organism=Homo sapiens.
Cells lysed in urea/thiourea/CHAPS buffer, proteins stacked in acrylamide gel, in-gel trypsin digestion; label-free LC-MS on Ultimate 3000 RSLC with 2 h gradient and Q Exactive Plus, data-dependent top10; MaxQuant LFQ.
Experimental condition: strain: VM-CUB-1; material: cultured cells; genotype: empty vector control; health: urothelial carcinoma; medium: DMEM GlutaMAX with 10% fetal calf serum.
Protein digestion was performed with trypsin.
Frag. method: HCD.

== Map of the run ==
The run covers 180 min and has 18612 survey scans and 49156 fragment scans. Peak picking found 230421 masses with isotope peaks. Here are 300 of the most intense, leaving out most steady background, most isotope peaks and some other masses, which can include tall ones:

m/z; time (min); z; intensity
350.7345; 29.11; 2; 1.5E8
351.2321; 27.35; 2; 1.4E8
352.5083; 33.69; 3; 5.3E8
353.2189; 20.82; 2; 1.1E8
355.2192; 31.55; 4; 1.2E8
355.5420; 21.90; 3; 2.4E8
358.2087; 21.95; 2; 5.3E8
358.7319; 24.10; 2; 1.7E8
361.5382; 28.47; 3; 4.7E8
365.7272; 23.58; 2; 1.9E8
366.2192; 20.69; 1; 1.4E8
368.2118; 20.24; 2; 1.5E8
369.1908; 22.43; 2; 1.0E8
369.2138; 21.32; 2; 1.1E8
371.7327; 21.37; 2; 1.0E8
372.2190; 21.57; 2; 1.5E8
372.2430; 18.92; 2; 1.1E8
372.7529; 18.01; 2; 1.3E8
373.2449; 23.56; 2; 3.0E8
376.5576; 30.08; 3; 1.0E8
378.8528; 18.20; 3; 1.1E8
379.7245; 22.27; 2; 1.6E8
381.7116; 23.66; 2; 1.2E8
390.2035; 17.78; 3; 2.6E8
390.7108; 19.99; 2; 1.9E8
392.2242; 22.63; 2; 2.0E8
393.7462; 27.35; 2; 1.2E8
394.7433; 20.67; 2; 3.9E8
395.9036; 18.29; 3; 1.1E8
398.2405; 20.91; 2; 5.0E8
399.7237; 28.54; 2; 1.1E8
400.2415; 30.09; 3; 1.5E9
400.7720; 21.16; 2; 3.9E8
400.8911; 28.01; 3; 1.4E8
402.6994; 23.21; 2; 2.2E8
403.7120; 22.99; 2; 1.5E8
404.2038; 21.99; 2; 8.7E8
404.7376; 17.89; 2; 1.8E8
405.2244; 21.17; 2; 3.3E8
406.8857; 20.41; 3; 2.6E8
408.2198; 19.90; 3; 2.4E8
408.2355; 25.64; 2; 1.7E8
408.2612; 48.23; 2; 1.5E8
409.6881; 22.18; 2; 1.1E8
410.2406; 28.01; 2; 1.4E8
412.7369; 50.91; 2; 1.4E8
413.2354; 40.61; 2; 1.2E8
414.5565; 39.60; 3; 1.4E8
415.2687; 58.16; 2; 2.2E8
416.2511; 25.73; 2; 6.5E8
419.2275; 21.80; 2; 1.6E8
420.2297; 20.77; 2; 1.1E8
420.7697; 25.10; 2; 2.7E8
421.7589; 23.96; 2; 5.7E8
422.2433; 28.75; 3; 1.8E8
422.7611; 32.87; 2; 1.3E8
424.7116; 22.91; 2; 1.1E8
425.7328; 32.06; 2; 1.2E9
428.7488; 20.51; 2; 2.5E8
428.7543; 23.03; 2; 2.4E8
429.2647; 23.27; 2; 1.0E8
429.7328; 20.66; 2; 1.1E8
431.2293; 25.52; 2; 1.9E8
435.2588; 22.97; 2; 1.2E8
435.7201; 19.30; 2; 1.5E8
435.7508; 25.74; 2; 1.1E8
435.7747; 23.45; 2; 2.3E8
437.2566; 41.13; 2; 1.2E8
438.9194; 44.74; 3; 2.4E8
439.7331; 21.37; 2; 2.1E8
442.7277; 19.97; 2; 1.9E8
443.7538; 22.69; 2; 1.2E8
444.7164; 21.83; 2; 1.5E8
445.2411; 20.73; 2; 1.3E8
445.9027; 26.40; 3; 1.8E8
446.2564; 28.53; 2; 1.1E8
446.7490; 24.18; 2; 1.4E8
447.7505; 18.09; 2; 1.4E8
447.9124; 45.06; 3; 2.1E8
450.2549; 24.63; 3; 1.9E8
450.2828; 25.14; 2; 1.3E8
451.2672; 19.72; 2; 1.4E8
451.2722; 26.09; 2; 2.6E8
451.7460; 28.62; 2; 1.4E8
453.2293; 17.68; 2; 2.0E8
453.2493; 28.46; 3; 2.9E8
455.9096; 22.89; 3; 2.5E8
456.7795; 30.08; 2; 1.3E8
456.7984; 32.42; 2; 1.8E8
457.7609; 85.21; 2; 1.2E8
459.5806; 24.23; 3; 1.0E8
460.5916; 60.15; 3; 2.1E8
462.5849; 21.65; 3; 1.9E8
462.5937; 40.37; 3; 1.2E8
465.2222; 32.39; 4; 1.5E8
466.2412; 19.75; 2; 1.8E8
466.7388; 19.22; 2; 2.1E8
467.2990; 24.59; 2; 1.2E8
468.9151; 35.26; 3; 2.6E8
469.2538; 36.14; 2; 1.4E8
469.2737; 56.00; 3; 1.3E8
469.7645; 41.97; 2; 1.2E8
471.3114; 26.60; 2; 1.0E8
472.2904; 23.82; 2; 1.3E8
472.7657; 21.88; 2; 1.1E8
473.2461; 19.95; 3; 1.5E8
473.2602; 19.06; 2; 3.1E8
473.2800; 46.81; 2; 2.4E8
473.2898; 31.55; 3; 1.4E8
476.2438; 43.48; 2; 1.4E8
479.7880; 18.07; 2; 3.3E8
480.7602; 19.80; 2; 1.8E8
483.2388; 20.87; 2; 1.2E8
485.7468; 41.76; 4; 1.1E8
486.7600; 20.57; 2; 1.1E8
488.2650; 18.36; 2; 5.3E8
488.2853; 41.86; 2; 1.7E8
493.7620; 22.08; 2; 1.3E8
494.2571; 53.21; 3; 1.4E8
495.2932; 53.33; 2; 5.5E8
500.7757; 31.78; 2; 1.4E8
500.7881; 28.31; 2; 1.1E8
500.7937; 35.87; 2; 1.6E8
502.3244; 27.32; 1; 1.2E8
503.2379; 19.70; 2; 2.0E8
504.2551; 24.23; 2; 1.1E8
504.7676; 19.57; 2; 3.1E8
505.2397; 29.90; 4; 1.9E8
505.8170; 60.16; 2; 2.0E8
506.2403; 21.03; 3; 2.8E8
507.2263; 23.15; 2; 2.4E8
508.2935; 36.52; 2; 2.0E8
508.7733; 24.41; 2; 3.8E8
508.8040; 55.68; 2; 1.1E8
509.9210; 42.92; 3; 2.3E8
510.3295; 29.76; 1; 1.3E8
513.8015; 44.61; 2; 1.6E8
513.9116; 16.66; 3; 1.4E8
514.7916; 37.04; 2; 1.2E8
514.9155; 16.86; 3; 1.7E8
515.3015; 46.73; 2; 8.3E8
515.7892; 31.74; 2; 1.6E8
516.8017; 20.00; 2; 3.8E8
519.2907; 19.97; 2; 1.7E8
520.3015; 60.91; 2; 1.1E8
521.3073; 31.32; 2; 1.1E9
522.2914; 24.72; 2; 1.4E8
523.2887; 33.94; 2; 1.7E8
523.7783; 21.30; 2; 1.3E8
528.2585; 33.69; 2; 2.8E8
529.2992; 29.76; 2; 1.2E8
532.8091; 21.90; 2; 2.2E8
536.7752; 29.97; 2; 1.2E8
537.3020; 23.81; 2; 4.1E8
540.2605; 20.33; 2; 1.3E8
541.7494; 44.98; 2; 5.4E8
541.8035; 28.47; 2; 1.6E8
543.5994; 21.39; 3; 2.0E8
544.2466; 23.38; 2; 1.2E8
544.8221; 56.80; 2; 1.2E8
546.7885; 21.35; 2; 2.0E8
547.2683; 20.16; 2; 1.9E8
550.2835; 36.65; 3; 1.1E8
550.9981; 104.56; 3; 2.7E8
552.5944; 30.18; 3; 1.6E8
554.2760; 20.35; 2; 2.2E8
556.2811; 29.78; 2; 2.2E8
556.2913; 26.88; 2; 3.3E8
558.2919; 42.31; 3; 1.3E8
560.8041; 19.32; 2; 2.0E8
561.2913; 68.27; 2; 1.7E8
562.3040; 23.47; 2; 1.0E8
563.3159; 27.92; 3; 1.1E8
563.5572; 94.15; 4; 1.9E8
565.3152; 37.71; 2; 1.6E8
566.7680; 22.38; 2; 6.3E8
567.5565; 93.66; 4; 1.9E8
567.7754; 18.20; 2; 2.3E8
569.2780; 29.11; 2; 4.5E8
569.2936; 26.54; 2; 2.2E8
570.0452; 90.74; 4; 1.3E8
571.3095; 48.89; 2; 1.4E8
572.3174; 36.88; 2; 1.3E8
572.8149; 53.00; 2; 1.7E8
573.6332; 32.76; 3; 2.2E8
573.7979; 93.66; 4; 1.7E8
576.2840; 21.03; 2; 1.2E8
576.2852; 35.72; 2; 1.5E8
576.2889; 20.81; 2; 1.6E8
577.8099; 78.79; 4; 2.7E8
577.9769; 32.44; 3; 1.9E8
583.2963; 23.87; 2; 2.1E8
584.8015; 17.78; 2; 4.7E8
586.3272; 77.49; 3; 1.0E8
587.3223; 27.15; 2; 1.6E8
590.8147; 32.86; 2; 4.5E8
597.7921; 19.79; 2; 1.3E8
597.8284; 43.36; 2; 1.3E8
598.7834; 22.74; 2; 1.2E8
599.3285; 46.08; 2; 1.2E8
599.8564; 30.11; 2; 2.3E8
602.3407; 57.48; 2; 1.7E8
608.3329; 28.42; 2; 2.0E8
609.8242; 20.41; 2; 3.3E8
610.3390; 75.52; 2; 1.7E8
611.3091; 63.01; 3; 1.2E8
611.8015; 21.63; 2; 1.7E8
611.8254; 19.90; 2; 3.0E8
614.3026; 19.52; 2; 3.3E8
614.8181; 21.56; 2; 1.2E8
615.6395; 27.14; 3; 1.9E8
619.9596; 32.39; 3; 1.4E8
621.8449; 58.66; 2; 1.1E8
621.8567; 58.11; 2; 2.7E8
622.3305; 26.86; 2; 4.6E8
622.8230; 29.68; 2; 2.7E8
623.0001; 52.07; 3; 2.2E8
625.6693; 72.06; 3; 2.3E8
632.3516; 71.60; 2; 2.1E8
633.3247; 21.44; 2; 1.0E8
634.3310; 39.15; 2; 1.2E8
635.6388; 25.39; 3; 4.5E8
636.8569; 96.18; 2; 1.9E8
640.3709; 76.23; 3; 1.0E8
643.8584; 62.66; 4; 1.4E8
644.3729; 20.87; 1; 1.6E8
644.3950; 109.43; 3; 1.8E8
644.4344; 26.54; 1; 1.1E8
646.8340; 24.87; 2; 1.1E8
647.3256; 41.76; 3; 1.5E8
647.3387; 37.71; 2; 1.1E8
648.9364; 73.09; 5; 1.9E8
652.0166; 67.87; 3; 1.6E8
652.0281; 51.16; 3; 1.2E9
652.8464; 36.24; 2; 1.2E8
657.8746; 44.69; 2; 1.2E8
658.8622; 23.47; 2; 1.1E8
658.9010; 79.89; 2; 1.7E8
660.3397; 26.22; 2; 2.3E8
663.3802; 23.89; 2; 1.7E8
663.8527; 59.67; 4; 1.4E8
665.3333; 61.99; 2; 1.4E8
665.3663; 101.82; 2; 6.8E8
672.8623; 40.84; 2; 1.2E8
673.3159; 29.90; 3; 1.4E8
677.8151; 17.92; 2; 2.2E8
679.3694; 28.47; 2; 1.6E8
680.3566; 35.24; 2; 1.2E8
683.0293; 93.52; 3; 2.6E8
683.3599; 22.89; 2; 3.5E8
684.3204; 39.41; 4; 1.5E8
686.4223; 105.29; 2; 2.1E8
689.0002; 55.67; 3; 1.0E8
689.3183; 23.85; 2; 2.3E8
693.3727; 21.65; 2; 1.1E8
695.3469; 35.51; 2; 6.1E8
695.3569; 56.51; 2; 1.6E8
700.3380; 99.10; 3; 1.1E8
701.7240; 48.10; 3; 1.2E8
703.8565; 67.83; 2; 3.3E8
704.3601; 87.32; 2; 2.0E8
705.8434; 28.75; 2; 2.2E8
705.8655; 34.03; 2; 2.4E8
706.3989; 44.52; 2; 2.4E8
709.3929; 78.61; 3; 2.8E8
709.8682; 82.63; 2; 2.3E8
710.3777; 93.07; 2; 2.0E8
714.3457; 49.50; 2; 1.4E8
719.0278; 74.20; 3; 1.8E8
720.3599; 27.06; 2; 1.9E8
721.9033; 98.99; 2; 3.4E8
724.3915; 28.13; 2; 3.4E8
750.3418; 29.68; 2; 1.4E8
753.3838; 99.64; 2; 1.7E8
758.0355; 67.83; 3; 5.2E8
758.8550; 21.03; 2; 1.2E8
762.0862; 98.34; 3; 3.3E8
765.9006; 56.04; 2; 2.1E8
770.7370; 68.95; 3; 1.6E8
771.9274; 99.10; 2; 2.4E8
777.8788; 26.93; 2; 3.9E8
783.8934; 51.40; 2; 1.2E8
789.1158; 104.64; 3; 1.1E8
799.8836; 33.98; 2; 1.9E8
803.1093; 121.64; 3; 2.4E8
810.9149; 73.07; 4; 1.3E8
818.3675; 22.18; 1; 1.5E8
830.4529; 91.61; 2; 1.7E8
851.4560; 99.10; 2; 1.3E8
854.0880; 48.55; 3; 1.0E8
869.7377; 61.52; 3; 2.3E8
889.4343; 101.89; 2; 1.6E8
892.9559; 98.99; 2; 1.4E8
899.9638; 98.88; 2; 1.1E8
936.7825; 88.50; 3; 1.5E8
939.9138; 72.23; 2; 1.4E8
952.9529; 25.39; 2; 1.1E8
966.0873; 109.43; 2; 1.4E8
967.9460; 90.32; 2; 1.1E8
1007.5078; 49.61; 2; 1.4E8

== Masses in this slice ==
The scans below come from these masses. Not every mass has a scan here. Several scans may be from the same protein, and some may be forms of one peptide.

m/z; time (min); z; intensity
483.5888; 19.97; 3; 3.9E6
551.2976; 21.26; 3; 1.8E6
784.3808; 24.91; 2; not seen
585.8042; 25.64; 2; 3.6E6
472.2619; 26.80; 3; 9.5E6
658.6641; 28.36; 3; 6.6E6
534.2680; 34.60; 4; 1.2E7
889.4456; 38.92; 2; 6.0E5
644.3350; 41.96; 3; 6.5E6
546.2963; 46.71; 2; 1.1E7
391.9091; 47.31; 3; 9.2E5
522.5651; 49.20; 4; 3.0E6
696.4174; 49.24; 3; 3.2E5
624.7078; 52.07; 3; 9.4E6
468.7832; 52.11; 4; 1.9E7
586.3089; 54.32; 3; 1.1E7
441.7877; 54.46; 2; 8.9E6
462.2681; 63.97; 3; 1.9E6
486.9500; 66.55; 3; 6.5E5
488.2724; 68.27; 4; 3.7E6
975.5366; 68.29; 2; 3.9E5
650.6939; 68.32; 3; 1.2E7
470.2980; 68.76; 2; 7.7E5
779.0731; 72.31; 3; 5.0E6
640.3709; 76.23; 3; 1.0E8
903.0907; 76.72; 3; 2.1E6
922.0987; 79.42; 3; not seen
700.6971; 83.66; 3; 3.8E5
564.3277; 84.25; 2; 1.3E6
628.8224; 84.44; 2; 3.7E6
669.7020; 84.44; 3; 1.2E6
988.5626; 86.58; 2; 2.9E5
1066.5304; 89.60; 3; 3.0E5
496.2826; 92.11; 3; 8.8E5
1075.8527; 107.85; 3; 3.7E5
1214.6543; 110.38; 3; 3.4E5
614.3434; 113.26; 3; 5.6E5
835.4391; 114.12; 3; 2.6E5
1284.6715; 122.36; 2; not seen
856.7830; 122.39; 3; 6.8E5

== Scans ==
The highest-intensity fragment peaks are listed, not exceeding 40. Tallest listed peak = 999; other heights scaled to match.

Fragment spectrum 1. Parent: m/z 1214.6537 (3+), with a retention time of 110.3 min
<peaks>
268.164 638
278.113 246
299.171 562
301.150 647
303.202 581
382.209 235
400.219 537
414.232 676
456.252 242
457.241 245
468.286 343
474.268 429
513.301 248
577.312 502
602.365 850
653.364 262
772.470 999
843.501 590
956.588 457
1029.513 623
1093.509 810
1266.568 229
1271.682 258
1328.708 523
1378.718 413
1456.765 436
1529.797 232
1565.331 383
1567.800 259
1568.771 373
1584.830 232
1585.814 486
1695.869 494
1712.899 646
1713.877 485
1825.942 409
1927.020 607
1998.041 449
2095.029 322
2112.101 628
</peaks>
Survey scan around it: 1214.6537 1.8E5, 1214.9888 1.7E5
Identified fragments:
- y4, 474.268
- y5 +K, 602.365
- y7 +GL, 772.470
- y8 +A, 843.501
- y9 +L, 956.588
- y12 +DQE, 1328.708
- y13 +Q, 1456.765
- y14 +Q, 1584.830
- y15 +Q, 1712.899
- y16 +I, 1825.942
- y17 +T, 1927.020
- y18 +A, 1998.041
- y19 +N, 2112.101
- y25 2+, 1378.718
- y32 2+, 1713.877
- b4, 414.232
- b5 +V, 513.301
- y4-H2O, 456.252
- y4-NH3, 457.241
- y14-NH3, 1567.800
- y15-NH3, 1695.869
- b3-H2O, 268.164
- b7-H2O, 653.364
- AQV internal, 299.171
- TAQ internal, 301.150
- TAQV internal, 400.219
Best match: LTAQVASLTSELTTLNATIQQQDQELAGLKQQAK via the M+1 peak
Probability correct: 0.75
Runners-up: none of these [0.25]
From: Nuclear mitotic apparatus protein 1 (NUMA1, Q14980), if the peptide is right

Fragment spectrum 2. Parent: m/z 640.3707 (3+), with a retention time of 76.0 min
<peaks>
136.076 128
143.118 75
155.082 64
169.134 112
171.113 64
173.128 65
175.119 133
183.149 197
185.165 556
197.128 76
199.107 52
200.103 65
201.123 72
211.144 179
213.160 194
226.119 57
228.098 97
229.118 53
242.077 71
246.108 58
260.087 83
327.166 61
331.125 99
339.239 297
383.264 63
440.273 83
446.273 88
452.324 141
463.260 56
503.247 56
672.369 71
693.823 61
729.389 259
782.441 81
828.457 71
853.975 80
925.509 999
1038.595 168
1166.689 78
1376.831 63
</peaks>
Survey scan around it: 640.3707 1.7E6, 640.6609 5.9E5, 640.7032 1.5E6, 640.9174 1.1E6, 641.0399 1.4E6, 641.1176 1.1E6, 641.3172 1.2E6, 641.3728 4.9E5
Identified fragments:
- y1 +R, 175.119
- y4 +TLG, 446.273
- y6 +PE, 672.369
- y7 +G, 729.389
- y8 +V, 828.457
- y9 +P, 925.509
- y9 2+, 463.260
- y10 +I, 1038.595
- y11 +K, 1166.689
- y13 +PI, 1376.831
- y17 2+, 853.975
- b2 +VL, 213.160
- a2, 185.165
- LG-CO internal, 143.118
- GP internal, 155.082
- PV-CO internal, 169.134
- LG internal, 171.113
- PI-CO internal, 183.149
- PV internal, 197.128
- LD-CO internal, 201.123
- PI internal, 211.144
- GAP internal, 226.119
- LD internal, 229.118
- DSG-H2O internal, 242.077
- DSG internal, 260.087
- DSGA internal, 331.125
- PIK internal, 339.239
- PIKI internal, 452.324
Best match: VLDSGAPIKIPVGPETLGR
Probability correct: 0.99
Runners-up: none close
From: ATP synthase F(1) complex subunit beta, mitochondrial (ATP5F1B, P06576)

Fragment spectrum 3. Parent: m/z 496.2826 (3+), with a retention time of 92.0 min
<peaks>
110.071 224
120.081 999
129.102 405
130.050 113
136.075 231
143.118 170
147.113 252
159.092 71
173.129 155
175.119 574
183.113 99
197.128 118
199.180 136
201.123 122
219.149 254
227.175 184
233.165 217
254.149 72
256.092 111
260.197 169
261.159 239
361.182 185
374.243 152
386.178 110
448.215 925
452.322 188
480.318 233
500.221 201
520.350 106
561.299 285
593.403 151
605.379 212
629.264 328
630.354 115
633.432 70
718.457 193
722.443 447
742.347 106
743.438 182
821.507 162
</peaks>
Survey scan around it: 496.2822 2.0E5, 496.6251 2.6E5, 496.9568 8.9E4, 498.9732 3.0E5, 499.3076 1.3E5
Identified fragments: none
Best match: unassigned

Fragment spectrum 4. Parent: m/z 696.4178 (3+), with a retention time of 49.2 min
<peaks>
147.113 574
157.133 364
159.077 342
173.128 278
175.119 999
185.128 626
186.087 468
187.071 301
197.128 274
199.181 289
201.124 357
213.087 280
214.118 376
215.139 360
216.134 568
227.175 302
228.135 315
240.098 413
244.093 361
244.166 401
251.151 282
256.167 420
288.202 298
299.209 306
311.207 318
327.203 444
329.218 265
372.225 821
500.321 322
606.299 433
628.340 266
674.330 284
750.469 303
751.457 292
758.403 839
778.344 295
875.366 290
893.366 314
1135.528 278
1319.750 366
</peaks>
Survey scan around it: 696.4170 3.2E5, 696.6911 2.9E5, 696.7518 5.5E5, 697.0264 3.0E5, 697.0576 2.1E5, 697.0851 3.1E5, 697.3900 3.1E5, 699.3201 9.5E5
Identified fragments:
- y1 +K, 147.113
- y4 +PGA, 372.225
- y5 +K, 500.321
- y7 +HI, 750.469
- y13, 1319.750
- b2 +SK, 216.134
- b3 +L, 329.218
- y2-NH3, 201.124
- b3-H2O, 311.207
- AAA internal, 214.118
- LGG internal, 228.135
- LAA internal, 256.167
- LAAA internal, 327.203
Best match: SKLAAAILGGVDQIHIKPGAK
Probability correct: 0.90
Runners-up: none close
From: rRNA 2'-O-methyltransferase fibrillarin (FBL, P22087)

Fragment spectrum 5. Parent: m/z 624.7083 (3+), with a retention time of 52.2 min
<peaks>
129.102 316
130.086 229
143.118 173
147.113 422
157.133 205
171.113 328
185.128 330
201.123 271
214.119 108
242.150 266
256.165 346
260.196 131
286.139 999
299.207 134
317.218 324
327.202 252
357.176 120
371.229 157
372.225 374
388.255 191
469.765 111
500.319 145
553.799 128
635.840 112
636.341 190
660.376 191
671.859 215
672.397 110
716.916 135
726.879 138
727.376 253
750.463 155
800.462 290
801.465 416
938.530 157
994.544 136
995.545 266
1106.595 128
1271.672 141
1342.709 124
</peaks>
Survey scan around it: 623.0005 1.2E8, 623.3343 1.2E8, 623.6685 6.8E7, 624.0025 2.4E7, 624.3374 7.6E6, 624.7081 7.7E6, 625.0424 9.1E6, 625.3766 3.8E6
Against scan 4, the neutral mass is about 215.13 Da lighter. The peaks in common include scan 4's y1, y4, y5 and y7.
Identified fragments:
- y1 +K, 147.113
- y4 +PGA, 372.225
- y5 +K, 500.319
- y7 +HI, 750.463
- y13 2+, 660.376
- y14 2+ +L, 716.916
- b2 +LA, 185.128
- b3 +A, 256.165
- b4 +A, 327.202
- y1-H2O, 129.102
- y1-NH3, 130.086
- y2-NH3, 201.123
- y5-NH3 2+, 242.150
- y16-NH3 2+, 800.462
- a2, 157.133
- a4, 299.207
- AAA internal, 214.119
- DQI internal, 357.176
Best match: LAAAILGGVDQIHIKPGAK
Probability correct: 0.99
Runners-up: none close
From: rRNA 2'-O-methyltransferase fibrillarin (FBL, P22087)

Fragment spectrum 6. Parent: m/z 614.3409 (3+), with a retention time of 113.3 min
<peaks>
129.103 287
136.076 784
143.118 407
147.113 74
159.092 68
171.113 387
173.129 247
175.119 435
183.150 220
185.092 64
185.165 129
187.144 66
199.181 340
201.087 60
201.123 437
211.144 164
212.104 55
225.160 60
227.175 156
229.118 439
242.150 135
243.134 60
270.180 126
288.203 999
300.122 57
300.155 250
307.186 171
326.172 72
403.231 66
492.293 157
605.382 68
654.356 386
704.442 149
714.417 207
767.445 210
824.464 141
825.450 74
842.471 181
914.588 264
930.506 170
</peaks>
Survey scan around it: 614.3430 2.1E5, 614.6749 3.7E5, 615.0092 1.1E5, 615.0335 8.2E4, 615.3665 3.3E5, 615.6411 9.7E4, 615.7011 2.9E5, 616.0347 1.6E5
Identified fragments:
- y1 +R, 175.119
- y2 +I, 288.203
- y3 +D, 403.231
- y5 2+ +PL, 307.186
- y6 +T, 714.417
- y7 +Q, 842.471
- b2 +GL, 171.113
- b3 +V, 270.180
- y7-H2O, 824.464
- y7-NH3, 825.450
- a2, 143.118
- VEA internal, 300.155
- PLD internal, 326.172
Best match: GLVEAVESTLQTPLDIR
Probability correct: 0.99
Runners-up: none close
From: Tripartite motif-containing protein 14 (TRIM14, Q14142)

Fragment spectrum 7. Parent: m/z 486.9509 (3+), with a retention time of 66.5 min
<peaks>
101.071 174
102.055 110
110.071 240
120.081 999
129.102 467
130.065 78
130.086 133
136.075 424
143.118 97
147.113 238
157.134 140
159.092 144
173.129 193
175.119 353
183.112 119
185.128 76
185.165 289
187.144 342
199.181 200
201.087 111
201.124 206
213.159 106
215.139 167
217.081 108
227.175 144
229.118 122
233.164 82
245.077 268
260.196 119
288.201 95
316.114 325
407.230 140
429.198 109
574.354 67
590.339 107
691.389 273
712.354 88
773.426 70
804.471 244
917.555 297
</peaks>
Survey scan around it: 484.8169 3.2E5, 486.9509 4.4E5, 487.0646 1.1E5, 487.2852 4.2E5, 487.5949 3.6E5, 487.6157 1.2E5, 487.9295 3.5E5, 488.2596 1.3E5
Identified fragments:
- y1 +R, 175.119
- y4 +WTK, 590.339
- y5 +T, 691.389
- y6 +I, 804.471
- y7 +L, 917.555
- b2 +ID, 229.118
- b4 +EA, 429.198
- a2, 201.124
- DEA internal, 316.114
- Imm-E, 102.055
- Imm-W, 159.092
Best match: IDEAILITWTKR
Probability correct: 0.99
Runners-up: none close
From: Hexokinase-1 (HK1, P19367)

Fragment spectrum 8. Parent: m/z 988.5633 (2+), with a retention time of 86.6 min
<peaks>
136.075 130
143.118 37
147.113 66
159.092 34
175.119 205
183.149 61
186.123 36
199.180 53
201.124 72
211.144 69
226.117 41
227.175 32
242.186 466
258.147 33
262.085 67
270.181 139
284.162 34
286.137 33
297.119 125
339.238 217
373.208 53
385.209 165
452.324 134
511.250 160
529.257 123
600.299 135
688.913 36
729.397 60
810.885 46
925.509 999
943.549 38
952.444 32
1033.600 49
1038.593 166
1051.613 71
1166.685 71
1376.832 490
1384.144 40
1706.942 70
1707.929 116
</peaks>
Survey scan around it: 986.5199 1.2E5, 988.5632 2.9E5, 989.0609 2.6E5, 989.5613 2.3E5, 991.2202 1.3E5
Compared with scan 2, the neutral mass is about 57.02 Da heavier. Shared peaks include scan 2's y1, y9, y10, y11 and y13. Shifted by that mass: scan 2's b2 to 270.181.
Identified fragments:
- y1 +R, 175.119
- y9, 925.509
- y10 +I, 1038.593
- y11 +K, 1166.685
- y13 +PI, 1376.832
- y13 2+, 688.913
- y17, 1706.942
- b2 +[Carbamidomethyl]-VL, 270.181
- b3 +D, 385.209
- b5 +SG, 529.257
- b6 +A, 600.299
- b10, 1051.613
- b5-H2O, 511.250
- b10-H2O, 1033.600
- a2, 242.186
- PI-CO internal, 183.149
- PI internal, 211.144
- GAP internal, 226.117
- PIK internal, 339.238
- PIKI internal, 452.324
Best match: [Carbamidomethyl]-VLDSGAPIKIPVGPETLGR
Probability correct: 0.70
Runners-up: none of these [0.30]
From: ATP synthase F(1) complex subunit beta, mitochondrial (ATP5F1B, P06576), if the peptide is right

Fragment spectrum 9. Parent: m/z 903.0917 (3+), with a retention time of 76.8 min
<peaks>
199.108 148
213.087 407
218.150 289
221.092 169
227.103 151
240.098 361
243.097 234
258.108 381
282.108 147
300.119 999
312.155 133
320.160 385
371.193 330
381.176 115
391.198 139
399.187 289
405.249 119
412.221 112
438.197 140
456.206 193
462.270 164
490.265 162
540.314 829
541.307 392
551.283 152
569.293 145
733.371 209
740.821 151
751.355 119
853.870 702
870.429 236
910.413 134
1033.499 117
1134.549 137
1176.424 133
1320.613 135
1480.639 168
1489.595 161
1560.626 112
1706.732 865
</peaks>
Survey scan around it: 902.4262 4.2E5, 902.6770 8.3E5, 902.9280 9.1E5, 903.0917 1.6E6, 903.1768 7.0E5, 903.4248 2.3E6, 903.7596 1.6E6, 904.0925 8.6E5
Identified fragments:
- y2 +AK, 218.150
- y7, 733.371
- y8 +H, 870.429
- y9 +Y, 1033.499
- y10 +T, 1134.549
- y12 +GE, 1320.613
- y13 +C[Carbamidomethyl], 1480.639
- y13 2+, 740.821
- y15 +PE, 1706.732
- y15 2+, 853.870
- y16 2+ +I, 910.413
- b3 +SPD, 300.119
- b4 +V, 399.187
- b5 +G, 456.206
- b6 +L, 569.293
- b3-H2O, 282.108
- b4-H2O, 381.176
- b5-H2O, 438.197
- b6-H2O, 551.283
- a4, 371.193
- PE-CO internal, 199.108
- PD internal, 213.087
- YG internal, 221.092
- PE internal, 227.103
- PDV internal, 312.155
- YGV internal, 320.160
- GLYG internal, 391.198
Best match: SPDVGLYGVIPEC[Carbamidomethyl]GETYHSDLAEAK
Probability correct: 0.99
Runners-up: none close
From: Ras GTPase-activating-like protein IQGAP1 (IQGAP1, P46940)

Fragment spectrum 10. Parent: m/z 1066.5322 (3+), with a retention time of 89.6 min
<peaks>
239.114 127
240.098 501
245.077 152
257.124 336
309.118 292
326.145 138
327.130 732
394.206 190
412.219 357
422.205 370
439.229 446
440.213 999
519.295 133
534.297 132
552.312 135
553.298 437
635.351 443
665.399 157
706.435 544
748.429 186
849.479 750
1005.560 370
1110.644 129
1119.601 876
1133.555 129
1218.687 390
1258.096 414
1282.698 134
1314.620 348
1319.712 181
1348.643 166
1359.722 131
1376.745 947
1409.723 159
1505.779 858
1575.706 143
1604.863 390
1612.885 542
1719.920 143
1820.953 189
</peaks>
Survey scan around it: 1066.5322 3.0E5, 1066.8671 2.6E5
Identified fragments:
- y5, 534.297
- y6 +T, 635.351
- y7 +L, 748.429
- y8 +T, 849.479
- y10 +GV, 1005.560
- y11 +N, 1119.601
- y12 +V, 1218.687
- y13 +T, 1319.712
- y14 +G, 1376.745
- y15 +E, 1505.779
- y16 +V, 1604.863
- y17 +D, 1719.920
- y18 +T, 1820.953
- y24 2+, 1258.096
- y25 2+ +L, 1314.620
- b2 +QQ, 257.124
- y14-NH3, 1359.722
- b2-H2O, 239.114
- b2-NH3, 240.098
- b3-H2O, 326.145
- b3-NH3, 327.130
- b4-H2O, 439.229
- b4-NH3, 440.213
- b5-H2O, 552.312
- b5-NH3, 553.298
- b6-H2O, 665.399
- b14-H2O, 1575.706
- ED internal, 245.077
Best match: QQSLILSYAEDETDVEGTVNGVTLTSSGKR
Probability correct: 0.99
Runners-up: none close
From: a variant or close relative of DnaJ homolog subfamily A member 3, mitochondrial (DNAJA3, Q96EY1)

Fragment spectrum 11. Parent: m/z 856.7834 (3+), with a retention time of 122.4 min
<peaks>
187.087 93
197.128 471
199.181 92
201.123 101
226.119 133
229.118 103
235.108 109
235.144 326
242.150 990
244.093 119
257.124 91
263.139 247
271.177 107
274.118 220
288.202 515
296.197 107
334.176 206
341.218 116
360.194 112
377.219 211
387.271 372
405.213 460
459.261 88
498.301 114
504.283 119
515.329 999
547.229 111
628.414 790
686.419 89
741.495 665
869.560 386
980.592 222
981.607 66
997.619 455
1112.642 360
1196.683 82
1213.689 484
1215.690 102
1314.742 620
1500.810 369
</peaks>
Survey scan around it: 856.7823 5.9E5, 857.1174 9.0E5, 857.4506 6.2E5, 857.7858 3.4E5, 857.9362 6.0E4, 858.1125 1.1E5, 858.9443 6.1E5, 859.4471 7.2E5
Identified fragments:
- y2 +IR, 288.202
- y3 +V, 387.271
- y4 +Q, 515.329
- y5 +I, 628.414
- y6 +L, 741.495
- y7 +Q, 869.560
- y8 +Q, 997.619
- y9 +D, 1112.642
- y10 +T, 1213.689
- y11 +T, 1314.742
- y12 +W, 1500.810
- b3 +AAV, 242.150
- b4 +Y, 405.213
- b5 +V, 504.283
- y2-NH3, 271.177
- y4-NH3, 498.301
- y8-NH3, 980.592
- a4, 377.219
- SF internal, 235.108
- VY-CO internal, 235.144
- DQ internal, 244.093
- QQ internal, 257.124
- VY internal, 263.139
- SW internal, 274.118
- AVY internal, 334.176
- IQV internal, 341.218
Best match: AAVYVGSFSWWTTDQQLIQVIR
Probability correct: 0.99
Runners-up: none close
From: Cleavage and polyadenylation specificity factor subunit 7 (CPSF7, Q8N684)

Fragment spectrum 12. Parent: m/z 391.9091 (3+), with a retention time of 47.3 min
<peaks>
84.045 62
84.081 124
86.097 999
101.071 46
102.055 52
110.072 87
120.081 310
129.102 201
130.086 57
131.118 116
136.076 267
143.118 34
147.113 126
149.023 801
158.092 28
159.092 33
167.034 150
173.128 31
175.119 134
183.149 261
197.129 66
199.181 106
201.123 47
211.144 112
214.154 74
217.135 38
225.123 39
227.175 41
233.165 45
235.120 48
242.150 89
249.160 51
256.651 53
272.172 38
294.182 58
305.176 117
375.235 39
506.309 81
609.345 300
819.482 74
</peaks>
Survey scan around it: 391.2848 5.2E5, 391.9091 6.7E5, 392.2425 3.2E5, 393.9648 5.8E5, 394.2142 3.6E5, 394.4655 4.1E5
Identified fragments:
- y1 +R, 175.119
- y3 +SL, 375.235
- y4 2+ +H, 256.651
- y5 +P, 609.345
- y5 2+, 305.176
- y7 +PI, 819.482
- b2 +LQ, 242.150
- y1-NH3, 158.092
- b2-NH3, 225.123
- a2, 214.154
- Imm-Q-NH3, 84.045
- Imm-L/I, 86.097
- Imm-Q, 101.071
- Imm-H, 110.072
Best match: LQIPIPHSLR
Probability correct: 0.99
Runners-up: none close
From: Mediator of RNA polymerase II transcription subunit 23 (MED23, Q9ULK4)

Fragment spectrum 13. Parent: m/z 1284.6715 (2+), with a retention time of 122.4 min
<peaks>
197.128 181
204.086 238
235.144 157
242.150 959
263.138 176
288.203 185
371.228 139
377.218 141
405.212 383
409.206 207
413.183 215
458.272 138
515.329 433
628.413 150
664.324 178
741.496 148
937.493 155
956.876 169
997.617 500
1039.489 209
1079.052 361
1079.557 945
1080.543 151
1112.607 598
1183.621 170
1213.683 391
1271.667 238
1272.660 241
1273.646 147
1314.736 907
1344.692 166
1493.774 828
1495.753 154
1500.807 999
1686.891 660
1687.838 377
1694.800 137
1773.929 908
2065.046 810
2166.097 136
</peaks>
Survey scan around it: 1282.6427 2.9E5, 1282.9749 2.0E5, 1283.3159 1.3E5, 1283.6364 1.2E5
The same neutral mass as scan 11, at another charge and at about the same time. Recurring here: that scan's y2, y4, y5, y6, y8, y10, y11 and y12.
Identified fragments:
- y2 +IR, 288.203
- y4 +QV, 515.329
- y5 +I, 628.413
- y6 +L, 741.496
- y8 +QQ, 997.617
- y10 +TD, 1213.683
- y11 +T, 1314.736
- y12 +W, 1500.807
- y13 +W, 1686.891
- y14 +S, 1773.929
- y17 +GSF, 2065.046
- b3 +AAV, 242.150
- b4 +Y, 405.212
- a4, 377.218
- VY-CO internal, 235.144
- VY internal, 263.138
Best match: AAVYVGSFSWWTTDQQLIQVIR
Probability correct: 0.99
Runners-up: none close
From: Cleavage and polyadenylation specificity factor subunit 7 (CPSF7, Q8N684)

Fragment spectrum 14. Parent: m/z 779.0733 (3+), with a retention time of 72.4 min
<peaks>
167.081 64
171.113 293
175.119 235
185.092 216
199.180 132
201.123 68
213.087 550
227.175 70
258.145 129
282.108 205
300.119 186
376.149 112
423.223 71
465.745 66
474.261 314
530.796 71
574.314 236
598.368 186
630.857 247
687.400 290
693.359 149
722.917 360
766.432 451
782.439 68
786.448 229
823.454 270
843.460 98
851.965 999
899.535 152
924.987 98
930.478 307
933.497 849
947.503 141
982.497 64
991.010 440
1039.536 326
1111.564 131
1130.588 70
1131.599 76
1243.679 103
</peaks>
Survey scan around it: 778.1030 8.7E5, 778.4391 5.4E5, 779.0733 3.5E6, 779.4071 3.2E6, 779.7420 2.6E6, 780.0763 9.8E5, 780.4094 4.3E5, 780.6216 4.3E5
Identified fragments:
- y1 +R, 175.119
- y8, 947.503
- y9 2+ +L, 530.796
- y10 2+ +S, 574.314
- y11 2+ +L, 630.857
- y12 2+ +L, 687.400
- y13 2+ +A, 722.917
- y14 2+ +S, 766.432
- y15 2+ +N, 823.454
- y16 2+ +G, 851.965
- y17 2+ +Y, 933.497
- y18 2+ +D, 991.010
- y19 2+ +P, 1039.536
- y19 3+, 693.359
- y21 2+ +GS, 1111.564
- b2 +LG, 171.113
- b3 +S, 258.145
- y8-NH3, 930.478
- y8-NH3 2+, 465.745
- y10-NH3, 1130.588
- y11-NH3, 1243.679
- y16-NH3 2+, 843.460
- y17-NH3 2+, 924.987
- y18-NH3 2+, 982.497
- SP-H2O internal, 167.081
- SP internal, 185.092
- LL-CO internal, 199.180
- LS internal, 201.123
- PD internal, 213.087
- LL internal, 227.175
- SPD-H2O internal, 282.108
- SPD internal, 300.119
- PDY internal, 376.149
- y10-NH3 isotope, 1131.599
Best match: LGSPDYGNSALLSLPGYRPTTR
Probability correct: 0.99
Runners-up: none close
From: Nuclear mitotic apparatus protein 1 (NUMA1, Q14980)

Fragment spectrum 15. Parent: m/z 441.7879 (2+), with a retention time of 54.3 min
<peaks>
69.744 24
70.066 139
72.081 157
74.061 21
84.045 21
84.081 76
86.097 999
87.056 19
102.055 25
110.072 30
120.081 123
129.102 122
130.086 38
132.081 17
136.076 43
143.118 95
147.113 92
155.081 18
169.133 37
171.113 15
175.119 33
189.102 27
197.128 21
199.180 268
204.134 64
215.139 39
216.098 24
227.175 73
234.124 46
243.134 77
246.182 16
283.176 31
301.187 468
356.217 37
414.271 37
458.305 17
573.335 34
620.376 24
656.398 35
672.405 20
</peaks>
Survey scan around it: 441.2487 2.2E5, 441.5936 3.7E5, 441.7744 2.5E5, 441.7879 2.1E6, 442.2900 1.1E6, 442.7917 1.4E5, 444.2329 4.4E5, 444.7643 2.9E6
Identified fragments:
- y1 +K, 147.113
- y2 +G, 204.134
- y3 +P, 301.187
- y4 +L, 414.271
- y6 +EL, 656.398
- b2 +LL, 227.175
- b3 +E, 356.217
- y1-H2O, 129.102
- y1-NH3, 130.086
- y3-H2O, 283.176
- a2, 199.180
- PG internal, 155.081
- LE-CO internal, 215.139
- LE internal, 243.134
- Imm-P, 70.066
- Imm-E-H2O, 84.045
- Imm-K-NH3, 84.081
- Imm-L/I, 86.097
- Imm-E, 102.055
Best match: LLELLPGK
Probability correct: 0.99
Runners-up: none close
From: Cleavage and polyadenylation specificity factor subunit 7 (CPSF7, Q8N684)

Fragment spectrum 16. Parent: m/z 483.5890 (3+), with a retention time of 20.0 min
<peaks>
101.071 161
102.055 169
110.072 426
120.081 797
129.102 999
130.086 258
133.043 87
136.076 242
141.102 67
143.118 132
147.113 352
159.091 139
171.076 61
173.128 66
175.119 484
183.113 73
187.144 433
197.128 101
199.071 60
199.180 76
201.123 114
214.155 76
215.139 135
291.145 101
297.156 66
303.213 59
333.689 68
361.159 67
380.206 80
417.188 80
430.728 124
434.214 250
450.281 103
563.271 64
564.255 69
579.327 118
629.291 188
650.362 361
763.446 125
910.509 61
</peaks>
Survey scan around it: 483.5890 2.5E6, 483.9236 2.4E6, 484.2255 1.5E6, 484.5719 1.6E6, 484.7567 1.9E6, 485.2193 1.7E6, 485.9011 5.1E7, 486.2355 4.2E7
Identified fragments:
- y1 +K, 147.113
- y2 +R, 303.213
- y5 +EAF, 650.362
- b4, 450.281
- y1-H2O, 129.102
- y1-NH3, 130.086
- Imm-E, 102.055
- Imm-H, 110.072
- Imm-F, 120.081
Best match: KLAHAMM[Oxidation]EAFRK
Probability correct: 0.50
Runners-up: KLAHAM[Oxidation]MEAFRK [0.40]
From: PTB-containing, cubilin and LRP1-interacting protein (PID1, Q7Z2X4)

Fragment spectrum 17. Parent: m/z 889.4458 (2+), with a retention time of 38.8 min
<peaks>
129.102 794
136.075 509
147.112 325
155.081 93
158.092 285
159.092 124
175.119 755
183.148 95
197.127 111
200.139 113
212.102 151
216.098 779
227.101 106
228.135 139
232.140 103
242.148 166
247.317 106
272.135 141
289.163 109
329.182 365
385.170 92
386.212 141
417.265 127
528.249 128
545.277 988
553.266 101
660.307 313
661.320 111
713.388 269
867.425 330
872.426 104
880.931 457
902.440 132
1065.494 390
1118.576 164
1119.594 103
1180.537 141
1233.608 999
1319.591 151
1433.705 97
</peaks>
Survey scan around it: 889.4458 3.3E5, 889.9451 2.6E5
Identified fragments:
- y1 +R, 175.119
- y2 +G, 232.140
- y3 +G, 289.163
- y5 +QQ, 545.277
- y6 +D, 660.307
- y8 +LE, 902.440
- y9 +Y, 1065.494
- y10 +D, 1180.537
- b2 +TN, 216.098
- b3 +I, 329.182
- b6 +IRD, 713.388
- b9 +YLE, 1118.576
- b10 +D, 1233.608
- y1-NH3, 158.092
- y3-NH3, 272.135
- y5-NH3, 528.249
- y11-NH3, 1319.591
- parent-NH3 2+, 880.931
- NI-CO internal, 200.139
- NI internal, 228.135
- Imm-Y, 136.075
Best match: TNIIRDYLEDQQGGR
Probability correct: 0.99
Runners-up: none close
From: Squalene synthase (FDFT1, P37268)

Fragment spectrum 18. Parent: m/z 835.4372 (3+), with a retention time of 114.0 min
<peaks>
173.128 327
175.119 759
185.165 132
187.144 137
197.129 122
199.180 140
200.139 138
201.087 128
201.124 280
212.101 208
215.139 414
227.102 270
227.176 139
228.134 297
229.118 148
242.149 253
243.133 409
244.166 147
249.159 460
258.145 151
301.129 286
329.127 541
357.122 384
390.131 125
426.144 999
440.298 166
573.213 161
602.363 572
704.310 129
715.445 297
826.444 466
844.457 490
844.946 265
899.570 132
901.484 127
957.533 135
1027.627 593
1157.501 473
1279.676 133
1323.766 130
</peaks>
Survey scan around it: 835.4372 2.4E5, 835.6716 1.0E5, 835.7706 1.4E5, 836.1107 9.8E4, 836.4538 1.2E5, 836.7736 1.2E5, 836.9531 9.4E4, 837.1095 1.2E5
Identified fragments:
- y1 +R, 175.119
- y6, 602.363
- y7 +I, 715.445
- y9 +AL, 899.570
- y11 +GA, 1027.627
- y18 2+, 844.457
- y20 2+ +LL, 957.533
- b3 +C[Carbamidomethyl]N[Ammonia-loss]V, 357.122
- b6 +SFL, 704.310
- b4-H2O, 426.144
- b5-H2O, 573.213
- a3, 329.127
- LS-CO internal, 173.128
- IT-CO internal, 187.144
- IT-H2O internal, 197.129
- LL-CO internal, 199.180
- LS internal, 201.124
- IT internal, 215.139
- LL internal, 227.176
- AVG internal, 228.134
Best match: C[Carbamidomethyl]N[Ammonia-loss]VSFLLSEDGSGKGAALITAVGVR
Probability correct: 0.40
Runners-up: none of these [0.60]
From: Hexokinase-1 (HK1, P19367), if the peptide is right

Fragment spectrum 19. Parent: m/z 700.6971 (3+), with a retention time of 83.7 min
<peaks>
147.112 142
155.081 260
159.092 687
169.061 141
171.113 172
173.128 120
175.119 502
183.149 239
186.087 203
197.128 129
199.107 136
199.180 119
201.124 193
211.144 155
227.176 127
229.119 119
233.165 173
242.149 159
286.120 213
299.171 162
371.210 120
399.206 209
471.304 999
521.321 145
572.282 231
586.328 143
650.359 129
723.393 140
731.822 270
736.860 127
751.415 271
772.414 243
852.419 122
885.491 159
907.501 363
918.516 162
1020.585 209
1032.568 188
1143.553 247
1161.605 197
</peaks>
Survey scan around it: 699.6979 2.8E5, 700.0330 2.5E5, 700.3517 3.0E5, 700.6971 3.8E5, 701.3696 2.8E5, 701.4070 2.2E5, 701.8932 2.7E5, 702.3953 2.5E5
Identified fragments:
- y1 +R, 175.119
- y4 +PAK, 471.304
- y5 +D, 586.328
- y6 +W, 772.414
- y7 +L, 885.491
- y8 +F, 1032.568
- y9 +E, 1161.605
- b2 +AN, 186.087
- b2-NH3, 169.061
- Imm-W, 159.092
Best match: ANPTQLNTVEFLWDPAKR
Probability correct: 0.90
Runners-up: none close
From: Alpha-globin transcription factor CP2 (TFCP2, Q12800)

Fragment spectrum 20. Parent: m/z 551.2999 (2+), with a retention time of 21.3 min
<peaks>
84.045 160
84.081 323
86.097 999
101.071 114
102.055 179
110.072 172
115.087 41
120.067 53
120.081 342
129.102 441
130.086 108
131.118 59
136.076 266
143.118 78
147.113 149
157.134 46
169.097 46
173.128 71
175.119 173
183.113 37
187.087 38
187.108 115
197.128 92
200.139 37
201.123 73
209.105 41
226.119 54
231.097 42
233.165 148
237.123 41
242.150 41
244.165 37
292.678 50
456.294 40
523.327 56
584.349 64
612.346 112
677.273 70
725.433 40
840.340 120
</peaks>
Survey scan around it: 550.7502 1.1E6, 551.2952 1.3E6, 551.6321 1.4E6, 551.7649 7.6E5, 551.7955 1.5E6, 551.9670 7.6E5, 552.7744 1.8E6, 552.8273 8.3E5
Identified fragments: none
Best match: unidentified

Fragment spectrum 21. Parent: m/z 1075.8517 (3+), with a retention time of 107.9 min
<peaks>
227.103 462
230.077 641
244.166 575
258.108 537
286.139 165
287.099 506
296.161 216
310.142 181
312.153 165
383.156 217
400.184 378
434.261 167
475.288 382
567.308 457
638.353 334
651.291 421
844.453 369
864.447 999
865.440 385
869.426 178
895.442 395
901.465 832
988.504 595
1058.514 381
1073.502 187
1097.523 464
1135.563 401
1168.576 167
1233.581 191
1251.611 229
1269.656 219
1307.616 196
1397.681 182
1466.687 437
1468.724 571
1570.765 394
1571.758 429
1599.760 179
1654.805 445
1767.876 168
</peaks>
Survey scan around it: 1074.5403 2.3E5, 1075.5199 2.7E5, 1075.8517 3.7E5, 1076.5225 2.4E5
Identified fragments:
- y4, 475.288
- y5 +Y, 638.353
- y7 +PE, 864.447
- y11, 1397.681
- y12 +A, 1468.724
- y13 +W, 1654.805
- y14 +L, 1767.876
- y19 2+, 1233.581
- b13, 1571.758
- y10-NH3, 1251.611
- DGL internal, 286.139
Best match: VIN[Deamidated]DGLFYYEQDLWAEKFEPEYSQIK
Probability correct: 0.45
Runners-up: VINDGLFYYEQDLWAEKFEPEYSQIK via the M+1 peak [0.40]; none of these [0.15]
From: La-related protein 1 (LARP1, Q6PKG0)

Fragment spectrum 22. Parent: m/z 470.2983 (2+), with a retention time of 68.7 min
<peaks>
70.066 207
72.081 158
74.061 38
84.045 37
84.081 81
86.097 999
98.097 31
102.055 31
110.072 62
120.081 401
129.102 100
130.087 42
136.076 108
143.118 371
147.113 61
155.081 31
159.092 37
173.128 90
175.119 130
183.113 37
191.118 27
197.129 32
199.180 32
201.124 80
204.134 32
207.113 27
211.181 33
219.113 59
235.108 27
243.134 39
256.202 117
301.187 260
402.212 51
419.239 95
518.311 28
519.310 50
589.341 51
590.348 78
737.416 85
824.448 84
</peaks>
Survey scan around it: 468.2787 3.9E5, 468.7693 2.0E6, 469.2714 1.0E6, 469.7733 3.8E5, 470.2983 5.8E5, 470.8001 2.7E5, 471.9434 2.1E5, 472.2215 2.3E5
Identified fragments: none
Best match: no confident match

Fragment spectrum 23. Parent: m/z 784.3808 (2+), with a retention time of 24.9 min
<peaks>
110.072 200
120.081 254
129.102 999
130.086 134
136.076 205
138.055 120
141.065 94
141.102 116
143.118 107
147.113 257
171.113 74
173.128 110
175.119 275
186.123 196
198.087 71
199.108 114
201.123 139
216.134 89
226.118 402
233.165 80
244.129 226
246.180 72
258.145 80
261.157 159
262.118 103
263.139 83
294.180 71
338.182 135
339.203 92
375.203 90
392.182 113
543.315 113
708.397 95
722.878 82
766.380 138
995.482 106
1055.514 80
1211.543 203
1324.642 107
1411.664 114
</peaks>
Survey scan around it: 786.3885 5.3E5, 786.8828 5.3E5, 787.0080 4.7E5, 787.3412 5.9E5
Identified fragments:
- y1 +R, 175.119
- y2 +Y, 338.182
- y5 +KIE, 708.397
- y8 +GDD, 995.482
- y10 +SE, 1211.543
- y11 +I, 1324.642
- y12 +S, 1411.664
- b2 +[Carbamidomethyl]-VS, 244.129
- b2-H2O, 226.118
- b3-H2O, 339.203
- a1, 129.102
- a2, 216.134
- SI-CO internal, 173.128
- SI internal, 201.123
- Imm-Y, 136.076
Best match: [Carbamidomethyl]-VSISEGDDKIEYR
Probability correct: 0.85
Runners-up: none of these [0.15]
From: rRNA 2'-O-methyltransferase fibrillarin (FBL, P22087)

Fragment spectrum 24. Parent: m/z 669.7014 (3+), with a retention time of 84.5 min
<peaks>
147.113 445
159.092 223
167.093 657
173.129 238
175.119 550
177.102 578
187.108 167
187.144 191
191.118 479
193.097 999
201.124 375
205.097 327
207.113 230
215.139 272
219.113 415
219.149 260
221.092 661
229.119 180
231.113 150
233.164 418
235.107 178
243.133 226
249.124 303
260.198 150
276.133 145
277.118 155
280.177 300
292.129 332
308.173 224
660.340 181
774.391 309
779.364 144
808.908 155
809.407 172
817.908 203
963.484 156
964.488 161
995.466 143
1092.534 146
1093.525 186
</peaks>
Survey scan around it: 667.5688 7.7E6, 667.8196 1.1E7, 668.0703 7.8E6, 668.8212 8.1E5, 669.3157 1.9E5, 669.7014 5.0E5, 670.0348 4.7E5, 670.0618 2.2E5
Identified fragments:
- y1 +K, 147.113
- y2 +I, 260.198
- y3 2+ +L, 187.144
- b2 +H[Carbamidomethyl]L, 308.173
- b11 2+, 660.340
- b13 2+ +LD, 774.391
- b14 2+ +S, 817.908
- b14-H2O 2+, 808.908
- b14-NH3 2+, 809.407
- a1, 167.093
- a2, 280.177
Best match: H[Carbamidomethyl]LQLAIRGDEELDSLIK
Probability correct: 0.30
Runners-up: [Carbamidomethyl]-HLQLAIRGDEELDSLIK [0.05]; none of these [0.65]
From: Histone H2A.Z (H2AZ1, P0C0S5) (or a close relative), if the peptide is right

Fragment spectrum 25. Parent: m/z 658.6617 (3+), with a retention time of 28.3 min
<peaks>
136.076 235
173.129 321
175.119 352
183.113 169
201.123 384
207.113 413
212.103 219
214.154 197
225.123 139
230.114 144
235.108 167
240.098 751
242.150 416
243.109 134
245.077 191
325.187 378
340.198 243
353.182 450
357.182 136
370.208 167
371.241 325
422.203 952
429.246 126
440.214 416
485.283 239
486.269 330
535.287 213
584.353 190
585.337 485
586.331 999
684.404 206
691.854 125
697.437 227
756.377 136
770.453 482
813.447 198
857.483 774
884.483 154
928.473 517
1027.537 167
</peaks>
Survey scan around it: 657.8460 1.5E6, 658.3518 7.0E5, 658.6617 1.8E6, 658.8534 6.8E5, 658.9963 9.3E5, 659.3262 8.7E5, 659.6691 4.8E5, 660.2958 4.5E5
Identified fragments:
- y1 +R, 175.119
- y12 2+, 691.854
- y13 2+ +E, 756.377
- b2 +SF, 235.108
- a2, 207.113
Best match: SFEVEEVETPNSTPPRR
Probability correct: 0.90
Runners-up: none close
From: Septin-9 (SEPTIN9, Q9UHD8)

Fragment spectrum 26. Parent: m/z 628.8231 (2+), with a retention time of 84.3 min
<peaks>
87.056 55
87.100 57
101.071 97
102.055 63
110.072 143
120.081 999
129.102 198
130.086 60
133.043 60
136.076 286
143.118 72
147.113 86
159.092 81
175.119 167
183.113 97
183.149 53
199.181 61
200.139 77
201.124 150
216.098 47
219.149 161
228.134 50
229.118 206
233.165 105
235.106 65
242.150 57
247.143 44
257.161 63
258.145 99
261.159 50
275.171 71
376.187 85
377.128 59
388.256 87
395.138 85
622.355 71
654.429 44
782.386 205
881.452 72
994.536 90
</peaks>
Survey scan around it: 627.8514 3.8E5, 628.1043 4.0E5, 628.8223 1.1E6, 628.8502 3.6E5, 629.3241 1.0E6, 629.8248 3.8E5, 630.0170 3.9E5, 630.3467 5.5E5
Identified fragments:
- y1 +K, 147.113
- y2 +Q, 275.171
- y3 +L, 388.256
- y5 +SF, 622.355
- y6 +C[Carbamidomethyl], 782.386
- y7 +V, 881.452
- b2 +LD, 229.118
- b3 +F, 376.187
- y1-H2O, 129.102
- y1-NH3, 130.086
- y2-H2O, 257.161
- y2-NH3, 258.145
- a2, 201.124
- FV-CO internal, 219.149
- FL-CO internal, 233.165
- SF internal, 235.106
- LQ internal, 242.150
- FV internal, 247.143
- FL internal, 261.159
- C[Carbamidomethyl]SF-H2O internal, 377.128
- C[Carbamidomethyl]SF internal, 395.138
- Imm-Q, 101.071
- Imm-F, 120.081
- Imm-C(cam), 133.043
Best match: LDFVC[Carbamidomethyl]SFLQK
Probability correct: 0.99
Runners-up: none close
From: Nuclear mitotic apparatus protein 1 (NUMA1, Q14980)

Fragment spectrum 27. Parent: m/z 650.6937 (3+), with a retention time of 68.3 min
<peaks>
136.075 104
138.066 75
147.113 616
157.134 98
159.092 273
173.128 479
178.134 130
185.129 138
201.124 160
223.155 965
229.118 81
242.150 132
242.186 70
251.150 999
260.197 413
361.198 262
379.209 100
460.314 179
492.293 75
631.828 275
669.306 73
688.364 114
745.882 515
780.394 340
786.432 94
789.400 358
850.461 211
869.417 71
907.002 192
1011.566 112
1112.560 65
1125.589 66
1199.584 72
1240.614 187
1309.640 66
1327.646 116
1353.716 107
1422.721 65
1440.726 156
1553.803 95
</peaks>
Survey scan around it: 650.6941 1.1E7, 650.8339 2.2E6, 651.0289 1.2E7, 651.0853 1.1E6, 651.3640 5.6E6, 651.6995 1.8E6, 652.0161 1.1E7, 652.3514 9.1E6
Identified fragments:
- y1 +K, 147.113
- y2 +I, 260.197
- y4 +SL, 460.314
- y14 2+, 786.432
- y15 2+ +Q, 850.461
- y16 2+ +L, 907.002
- b2 +HL, 251.150
- b3 +Q, 379.209
- b4 +L, 492.293
- b11 2+, 631.828
- b12 2+ +L, 688.364
- b13 2+ +D, 745.882
- b14 2+ +S, 789.400
- y2-H2O, 242.186
- b3-H2O, 361.198
- b14-H2O 2+, 780.394
- a2, 223.155
- LA-CO internal, 157.134
- SL-CO internal, 173.128
- LA internal, 185.129
- SL internal, 201.124
- LD internal, 229.118
- LQ internal, 242.150
Best match: HLQLAIRGDEELDSLIK
Probability correct: 0.99
Runners-up: none close
From: Histone H2A.Z (H2AZ1, P0C0S5) (or a close relative)

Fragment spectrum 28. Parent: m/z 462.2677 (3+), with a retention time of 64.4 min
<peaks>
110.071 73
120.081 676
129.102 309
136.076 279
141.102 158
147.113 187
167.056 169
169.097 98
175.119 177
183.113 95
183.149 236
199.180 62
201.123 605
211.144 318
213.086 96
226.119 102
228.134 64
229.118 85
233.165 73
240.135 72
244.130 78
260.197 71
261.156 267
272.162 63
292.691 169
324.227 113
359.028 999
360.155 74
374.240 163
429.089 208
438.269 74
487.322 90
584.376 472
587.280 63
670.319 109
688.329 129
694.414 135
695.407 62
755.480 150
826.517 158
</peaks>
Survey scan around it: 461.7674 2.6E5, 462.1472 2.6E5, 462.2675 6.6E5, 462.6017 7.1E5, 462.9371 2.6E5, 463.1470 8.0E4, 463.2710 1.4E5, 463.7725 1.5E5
Identified fragments:
- y1 +K, 147.113
- y2 +N, 261.156
- y3 +L, 374.240
- y4 +L, 487.322
- y5 +P, 584.376
- y5 2+, 292.691
- b6, 688.329
- y1-H2O, 129.102
- y2-NH3, 244.130
- b2-H2O, 240.135
- b6-H2O, 670.319
- LPL internal, 324.227
- PDF internal, 360.155
- PLLN internal, 438.269
- Imm-F, 120.081
Best match: EKAPDFLPLLNK
Probability correct: 0.99
Runners-up: none close
From: Protein XRP2 (RP2, O75695)

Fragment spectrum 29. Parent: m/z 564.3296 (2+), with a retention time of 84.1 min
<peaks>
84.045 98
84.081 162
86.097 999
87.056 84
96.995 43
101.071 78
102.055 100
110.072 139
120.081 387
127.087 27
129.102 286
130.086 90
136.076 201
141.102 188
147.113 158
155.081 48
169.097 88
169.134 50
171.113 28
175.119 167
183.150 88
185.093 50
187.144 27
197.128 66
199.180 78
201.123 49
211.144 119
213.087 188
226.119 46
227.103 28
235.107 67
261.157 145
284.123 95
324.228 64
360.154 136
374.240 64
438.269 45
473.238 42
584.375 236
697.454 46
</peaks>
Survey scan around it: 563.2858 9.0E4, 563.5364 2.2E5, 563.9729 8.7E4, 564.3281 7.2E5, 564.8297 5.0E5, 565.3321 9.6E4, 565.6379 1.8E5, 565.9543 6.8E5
Compared with scan 28, this peptide measures about 257.14 Da lighter. Shared peaks include scan 28's y1, y2, y3 and y5.
Identified fragments:
- y1 +K, 147.113
- y2 +N, 261.157
- y3 +L, 374.240
- y5 +PL, 584.375
- y6 +L, 697.454
- b2 +AP, 169.097
- b3 +D, 284.123
- y1-H2O, 129.102
- y1-NH3, 130.086
- a2, 141.102
- LP-CO internal, 183.150
- PD-CO internal, 185.093
- LP internal, 211.144
- PD internal, 213.087
- LPL internal, 324.228
- PDF internal, 360.154
- PLLN internal, 438.269
- PDFL internal, 473.238
- Imm-K-NH3, 84.081
- Imm-L/I, 86.097
- Imm-N, 87.056
- Imm-F, 120.081
Best match: APDFLPLLNK
Probability correct: 0.99
Runners-up: none close
From: Protein XRP2 (RP2, O75695)

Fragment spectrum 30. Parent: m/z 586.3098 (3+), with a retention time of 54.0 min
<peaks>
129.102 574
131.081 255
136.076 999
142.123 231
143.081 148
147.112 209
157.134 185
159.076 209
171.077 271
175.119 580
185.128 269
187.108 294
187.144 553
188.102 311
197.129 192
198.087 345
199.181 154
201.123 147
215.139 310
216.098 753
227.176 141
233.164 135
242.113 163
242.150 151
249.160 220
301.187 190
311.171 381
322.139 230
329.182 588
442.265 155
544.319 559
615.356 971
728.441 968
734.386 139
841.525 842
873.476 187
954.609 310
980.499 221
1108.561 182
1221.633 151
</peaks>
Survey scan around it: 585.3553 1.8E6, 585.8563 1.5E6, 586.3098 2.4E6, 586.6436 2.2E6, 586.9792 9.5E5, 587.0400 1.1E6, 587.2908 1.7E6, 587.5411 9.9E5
Identified fragments:
- y1 +K, 147.112
- y8, 980.499
- y9 +Q, 1108.561
- b2 +IT, 215.139
- y1-H2O, 129.102
- y6-H2O, 734.386
- b2-H2O, 197.129
- a2, 187.144
- SAY internal, 322.139
- Imm-Y, 136.076
Best match: ITSAYLQDIENAYKK
Probability correct: 0.90
Runners-up: none close
From: NADH dehydrogenase [ubiquinone] 1 alpha subcomplex subunit 10, mitochondrial (NDUFA10, O95299)
Further peaks fit a co-eluting peptide: NTLLIAGLQAR, charge 2, m/z 585.35; its peaks: y1 175.119, b2 216.098, b3 329.182, b4 442.265, y5 544.319, y6 615.356, y7 728.441, y8 841.525, y9 954.609

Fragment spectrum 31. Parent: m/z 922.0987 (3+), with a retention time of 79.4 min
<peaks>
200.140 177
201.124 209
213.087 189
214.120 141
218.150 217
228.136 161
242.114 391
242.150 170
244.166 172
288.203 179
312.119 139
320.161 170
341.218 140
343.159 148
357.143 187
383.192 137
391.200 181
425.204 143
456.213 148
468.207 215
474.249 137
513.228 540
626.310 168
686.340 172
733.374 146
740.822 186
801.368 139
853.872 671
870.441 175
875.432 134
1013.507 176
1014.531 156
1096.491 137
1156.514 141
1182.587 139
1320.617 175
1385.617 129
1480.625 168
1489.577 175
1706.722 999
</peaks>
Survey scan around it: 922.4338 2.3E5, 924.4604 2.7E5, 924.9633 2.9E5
Identified fragments:
- y2 +AK, 218.150
- y7, 733.374
- y8 +H, 870.441
- y12, 1320.617
- y13 +C[Carbamidomethyl], 1480.625
- y13 2+, 740.822
- y15 +PE, 1706.722
- y15 2+, 853.872
- b2 +[Carbamidomethyl]-SP, 242.114
- b3 +D, 357.143
- b4 +V, 456.213
- b5 +G, 513.228
- b6 +L, 626.310
- y2-H2O, 200.140
- y2-NH3, 201.124
- a2, 214.120
- PD internal, 213.087
- YGV internal, 320.161
- GLYG internal, 391.200
Best match: [Carbamidomethyl]-SPDVGLYGVIPEC[Carbamidomethyl]GETYHSDLAEAK
Probability correct: 0.40
Runners-up: none of these [0.60]
From: Ras GTPase-activating-like protein IQGAP1 (IQGAP1, P46940), if the peptide is right

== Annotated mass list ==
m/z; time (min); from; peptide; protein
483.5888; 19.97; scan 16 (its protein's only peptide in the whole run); KLAHAMM[Oxidation]EAFRK (site uncertain); PID1 (rests on one peptide)
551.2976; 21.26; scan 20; unlabelled; -
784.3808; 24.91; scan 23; [Carbamidomethyl]-VSISEGDDKIEYR; FBL
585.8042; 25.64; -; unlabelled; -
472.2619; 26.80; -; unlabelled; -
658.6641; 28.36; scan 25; SFEVEEVETPNSTPPRR; SEPTIN9
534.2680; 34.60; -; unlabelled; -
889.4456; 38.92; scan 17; TNIIRDYLEDQQGGR; FDFT1
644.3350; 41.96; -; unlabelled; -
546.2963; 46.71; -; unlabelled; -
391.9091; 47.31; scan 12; LQIPIPHSLR; MED23
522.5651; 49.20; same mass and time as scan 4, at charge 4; SKLAAAILGGVDQIHIKPGAK; FBL
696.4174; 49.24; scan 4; SKLAAAILGGVDQIHIKPGAK; FBL
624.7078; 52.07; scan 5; LAAAILGGVDQIHIKPGAK; FBL
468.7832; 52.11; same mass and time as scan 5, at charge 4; LAAAILGGVDQIHIKPGAK; FBL
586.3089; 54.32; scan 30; ITSAYLQDIENAYKK; NDUFA10
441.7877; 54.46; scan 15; LLELLPGK; CPSF7
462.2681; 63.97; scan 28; EKAPDFLPLLNK; RP2
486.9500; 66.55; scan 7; IDEAILITWTKR; HK1
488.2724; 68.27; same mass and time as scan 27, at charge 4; HLQLAIRGDEELDSLIK; H2AZ1 (or a close relative)
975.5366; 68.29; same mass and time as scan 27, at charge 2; HLQLAIRGDEELDSLIK; H2AZ1 (or a close relative)
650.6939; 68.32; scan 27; HLQLAIRGDEELDSLIK; H2AZ1 (or a close relative)
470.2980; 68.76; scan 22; unlabelled; -
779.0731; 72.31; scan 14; LGSPDYGNSALLSLPGYRPTTR; NUMA1
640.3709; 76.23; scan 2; VLDSGAPIKIPVGPETLGR; ATP5F1B
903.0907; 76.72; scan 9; SPDVGLYGVIPEC[Carbamidomethyl]GETYHSDLAEAK; IQGAP1
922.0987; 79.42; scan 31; [Carbamidomethyl]-SPDVGLYGVIPEC[Carbamidomethyl]GETYHSDLAEAK (only a guess); IQGAP1, if the peptide is right
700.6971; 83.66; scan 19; ANPTQLNTVEFLWDPAKR; TFCP2
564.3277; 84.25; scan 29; APDFLPLLNK; RP2
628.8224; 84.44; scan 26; LDFVC[Carbamidomethyl]SFLQK; NUMA1
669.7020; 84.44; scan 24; H[Carbamidomethyl]LQLAIRGDEELDSLIK (only a guess); H2AZ1 (or a close relative), if the peptide is right
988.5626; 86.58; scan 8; [Carbamidomethyl]-VLDSGAPIKIPVGPETLGR (uncertain); ATP5F1B, if the peptide is right
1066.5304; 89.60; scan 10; QQSLILSYAEDETDVEGTVNGVTLTSSGKR; a variant or close relative of DNAJA3
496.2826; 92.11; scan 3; unlabelled; -
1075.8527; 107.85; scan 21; VIN[Deamidated]DGLFYYEQDLWAEKFEPEYSQIK (modification uncertain); LARP1
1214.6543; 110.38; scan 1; LTAQVASLTSELTTLNATIQQQDQELAGLKQQAK via the M+1 peak (uncertain); NUMA1, if the peptide is right
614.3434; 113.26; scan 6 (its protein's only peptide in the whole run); GLVEAVESTLQTPLDIR; TRIM14 (rests on one peptide)
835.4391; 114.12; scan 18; C[Carbamidomethyl]N[Ammonia-loss]VSFLLSEDGSGKGAALITAVGVR (only a guess); HK1, if the peptide is right
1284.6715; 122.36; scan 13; AAVYVGSFSWWTTDQQLIQVIR; CPSF7
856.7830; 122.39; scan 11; AAVYVGSFSWWTTDQQLIQVIR; CPSF7

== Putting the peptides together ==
- Scans 4, 5 and 23: 3 peptides of rRNA 2'-O-methyltransferase fibrillarin (FBL, P22087). These scans cover residues 123-135 and 142-162 of its 321 residues.
- Scans 11, 13 and 15: 2 peptides of Cleavage and polyadenylation specificity factor subunit 7 (CPSF7, Q8N684). These scans cover residues 82-103 and 141-148 of its 471 residues.
- Scans 14 and 26: 2 peptides of Nuclear mitotic apparatus protein 1 (NUMA1, Q14980). These scans cover residues 61-70 and 1860-1881 of its 2115 residues. Scan 1 may belong here too.
- Scans 28 and 29: 2 peptides of Protein XRP2 (RP2, O75695). These scans cover residues 283-294 of its 350 residues.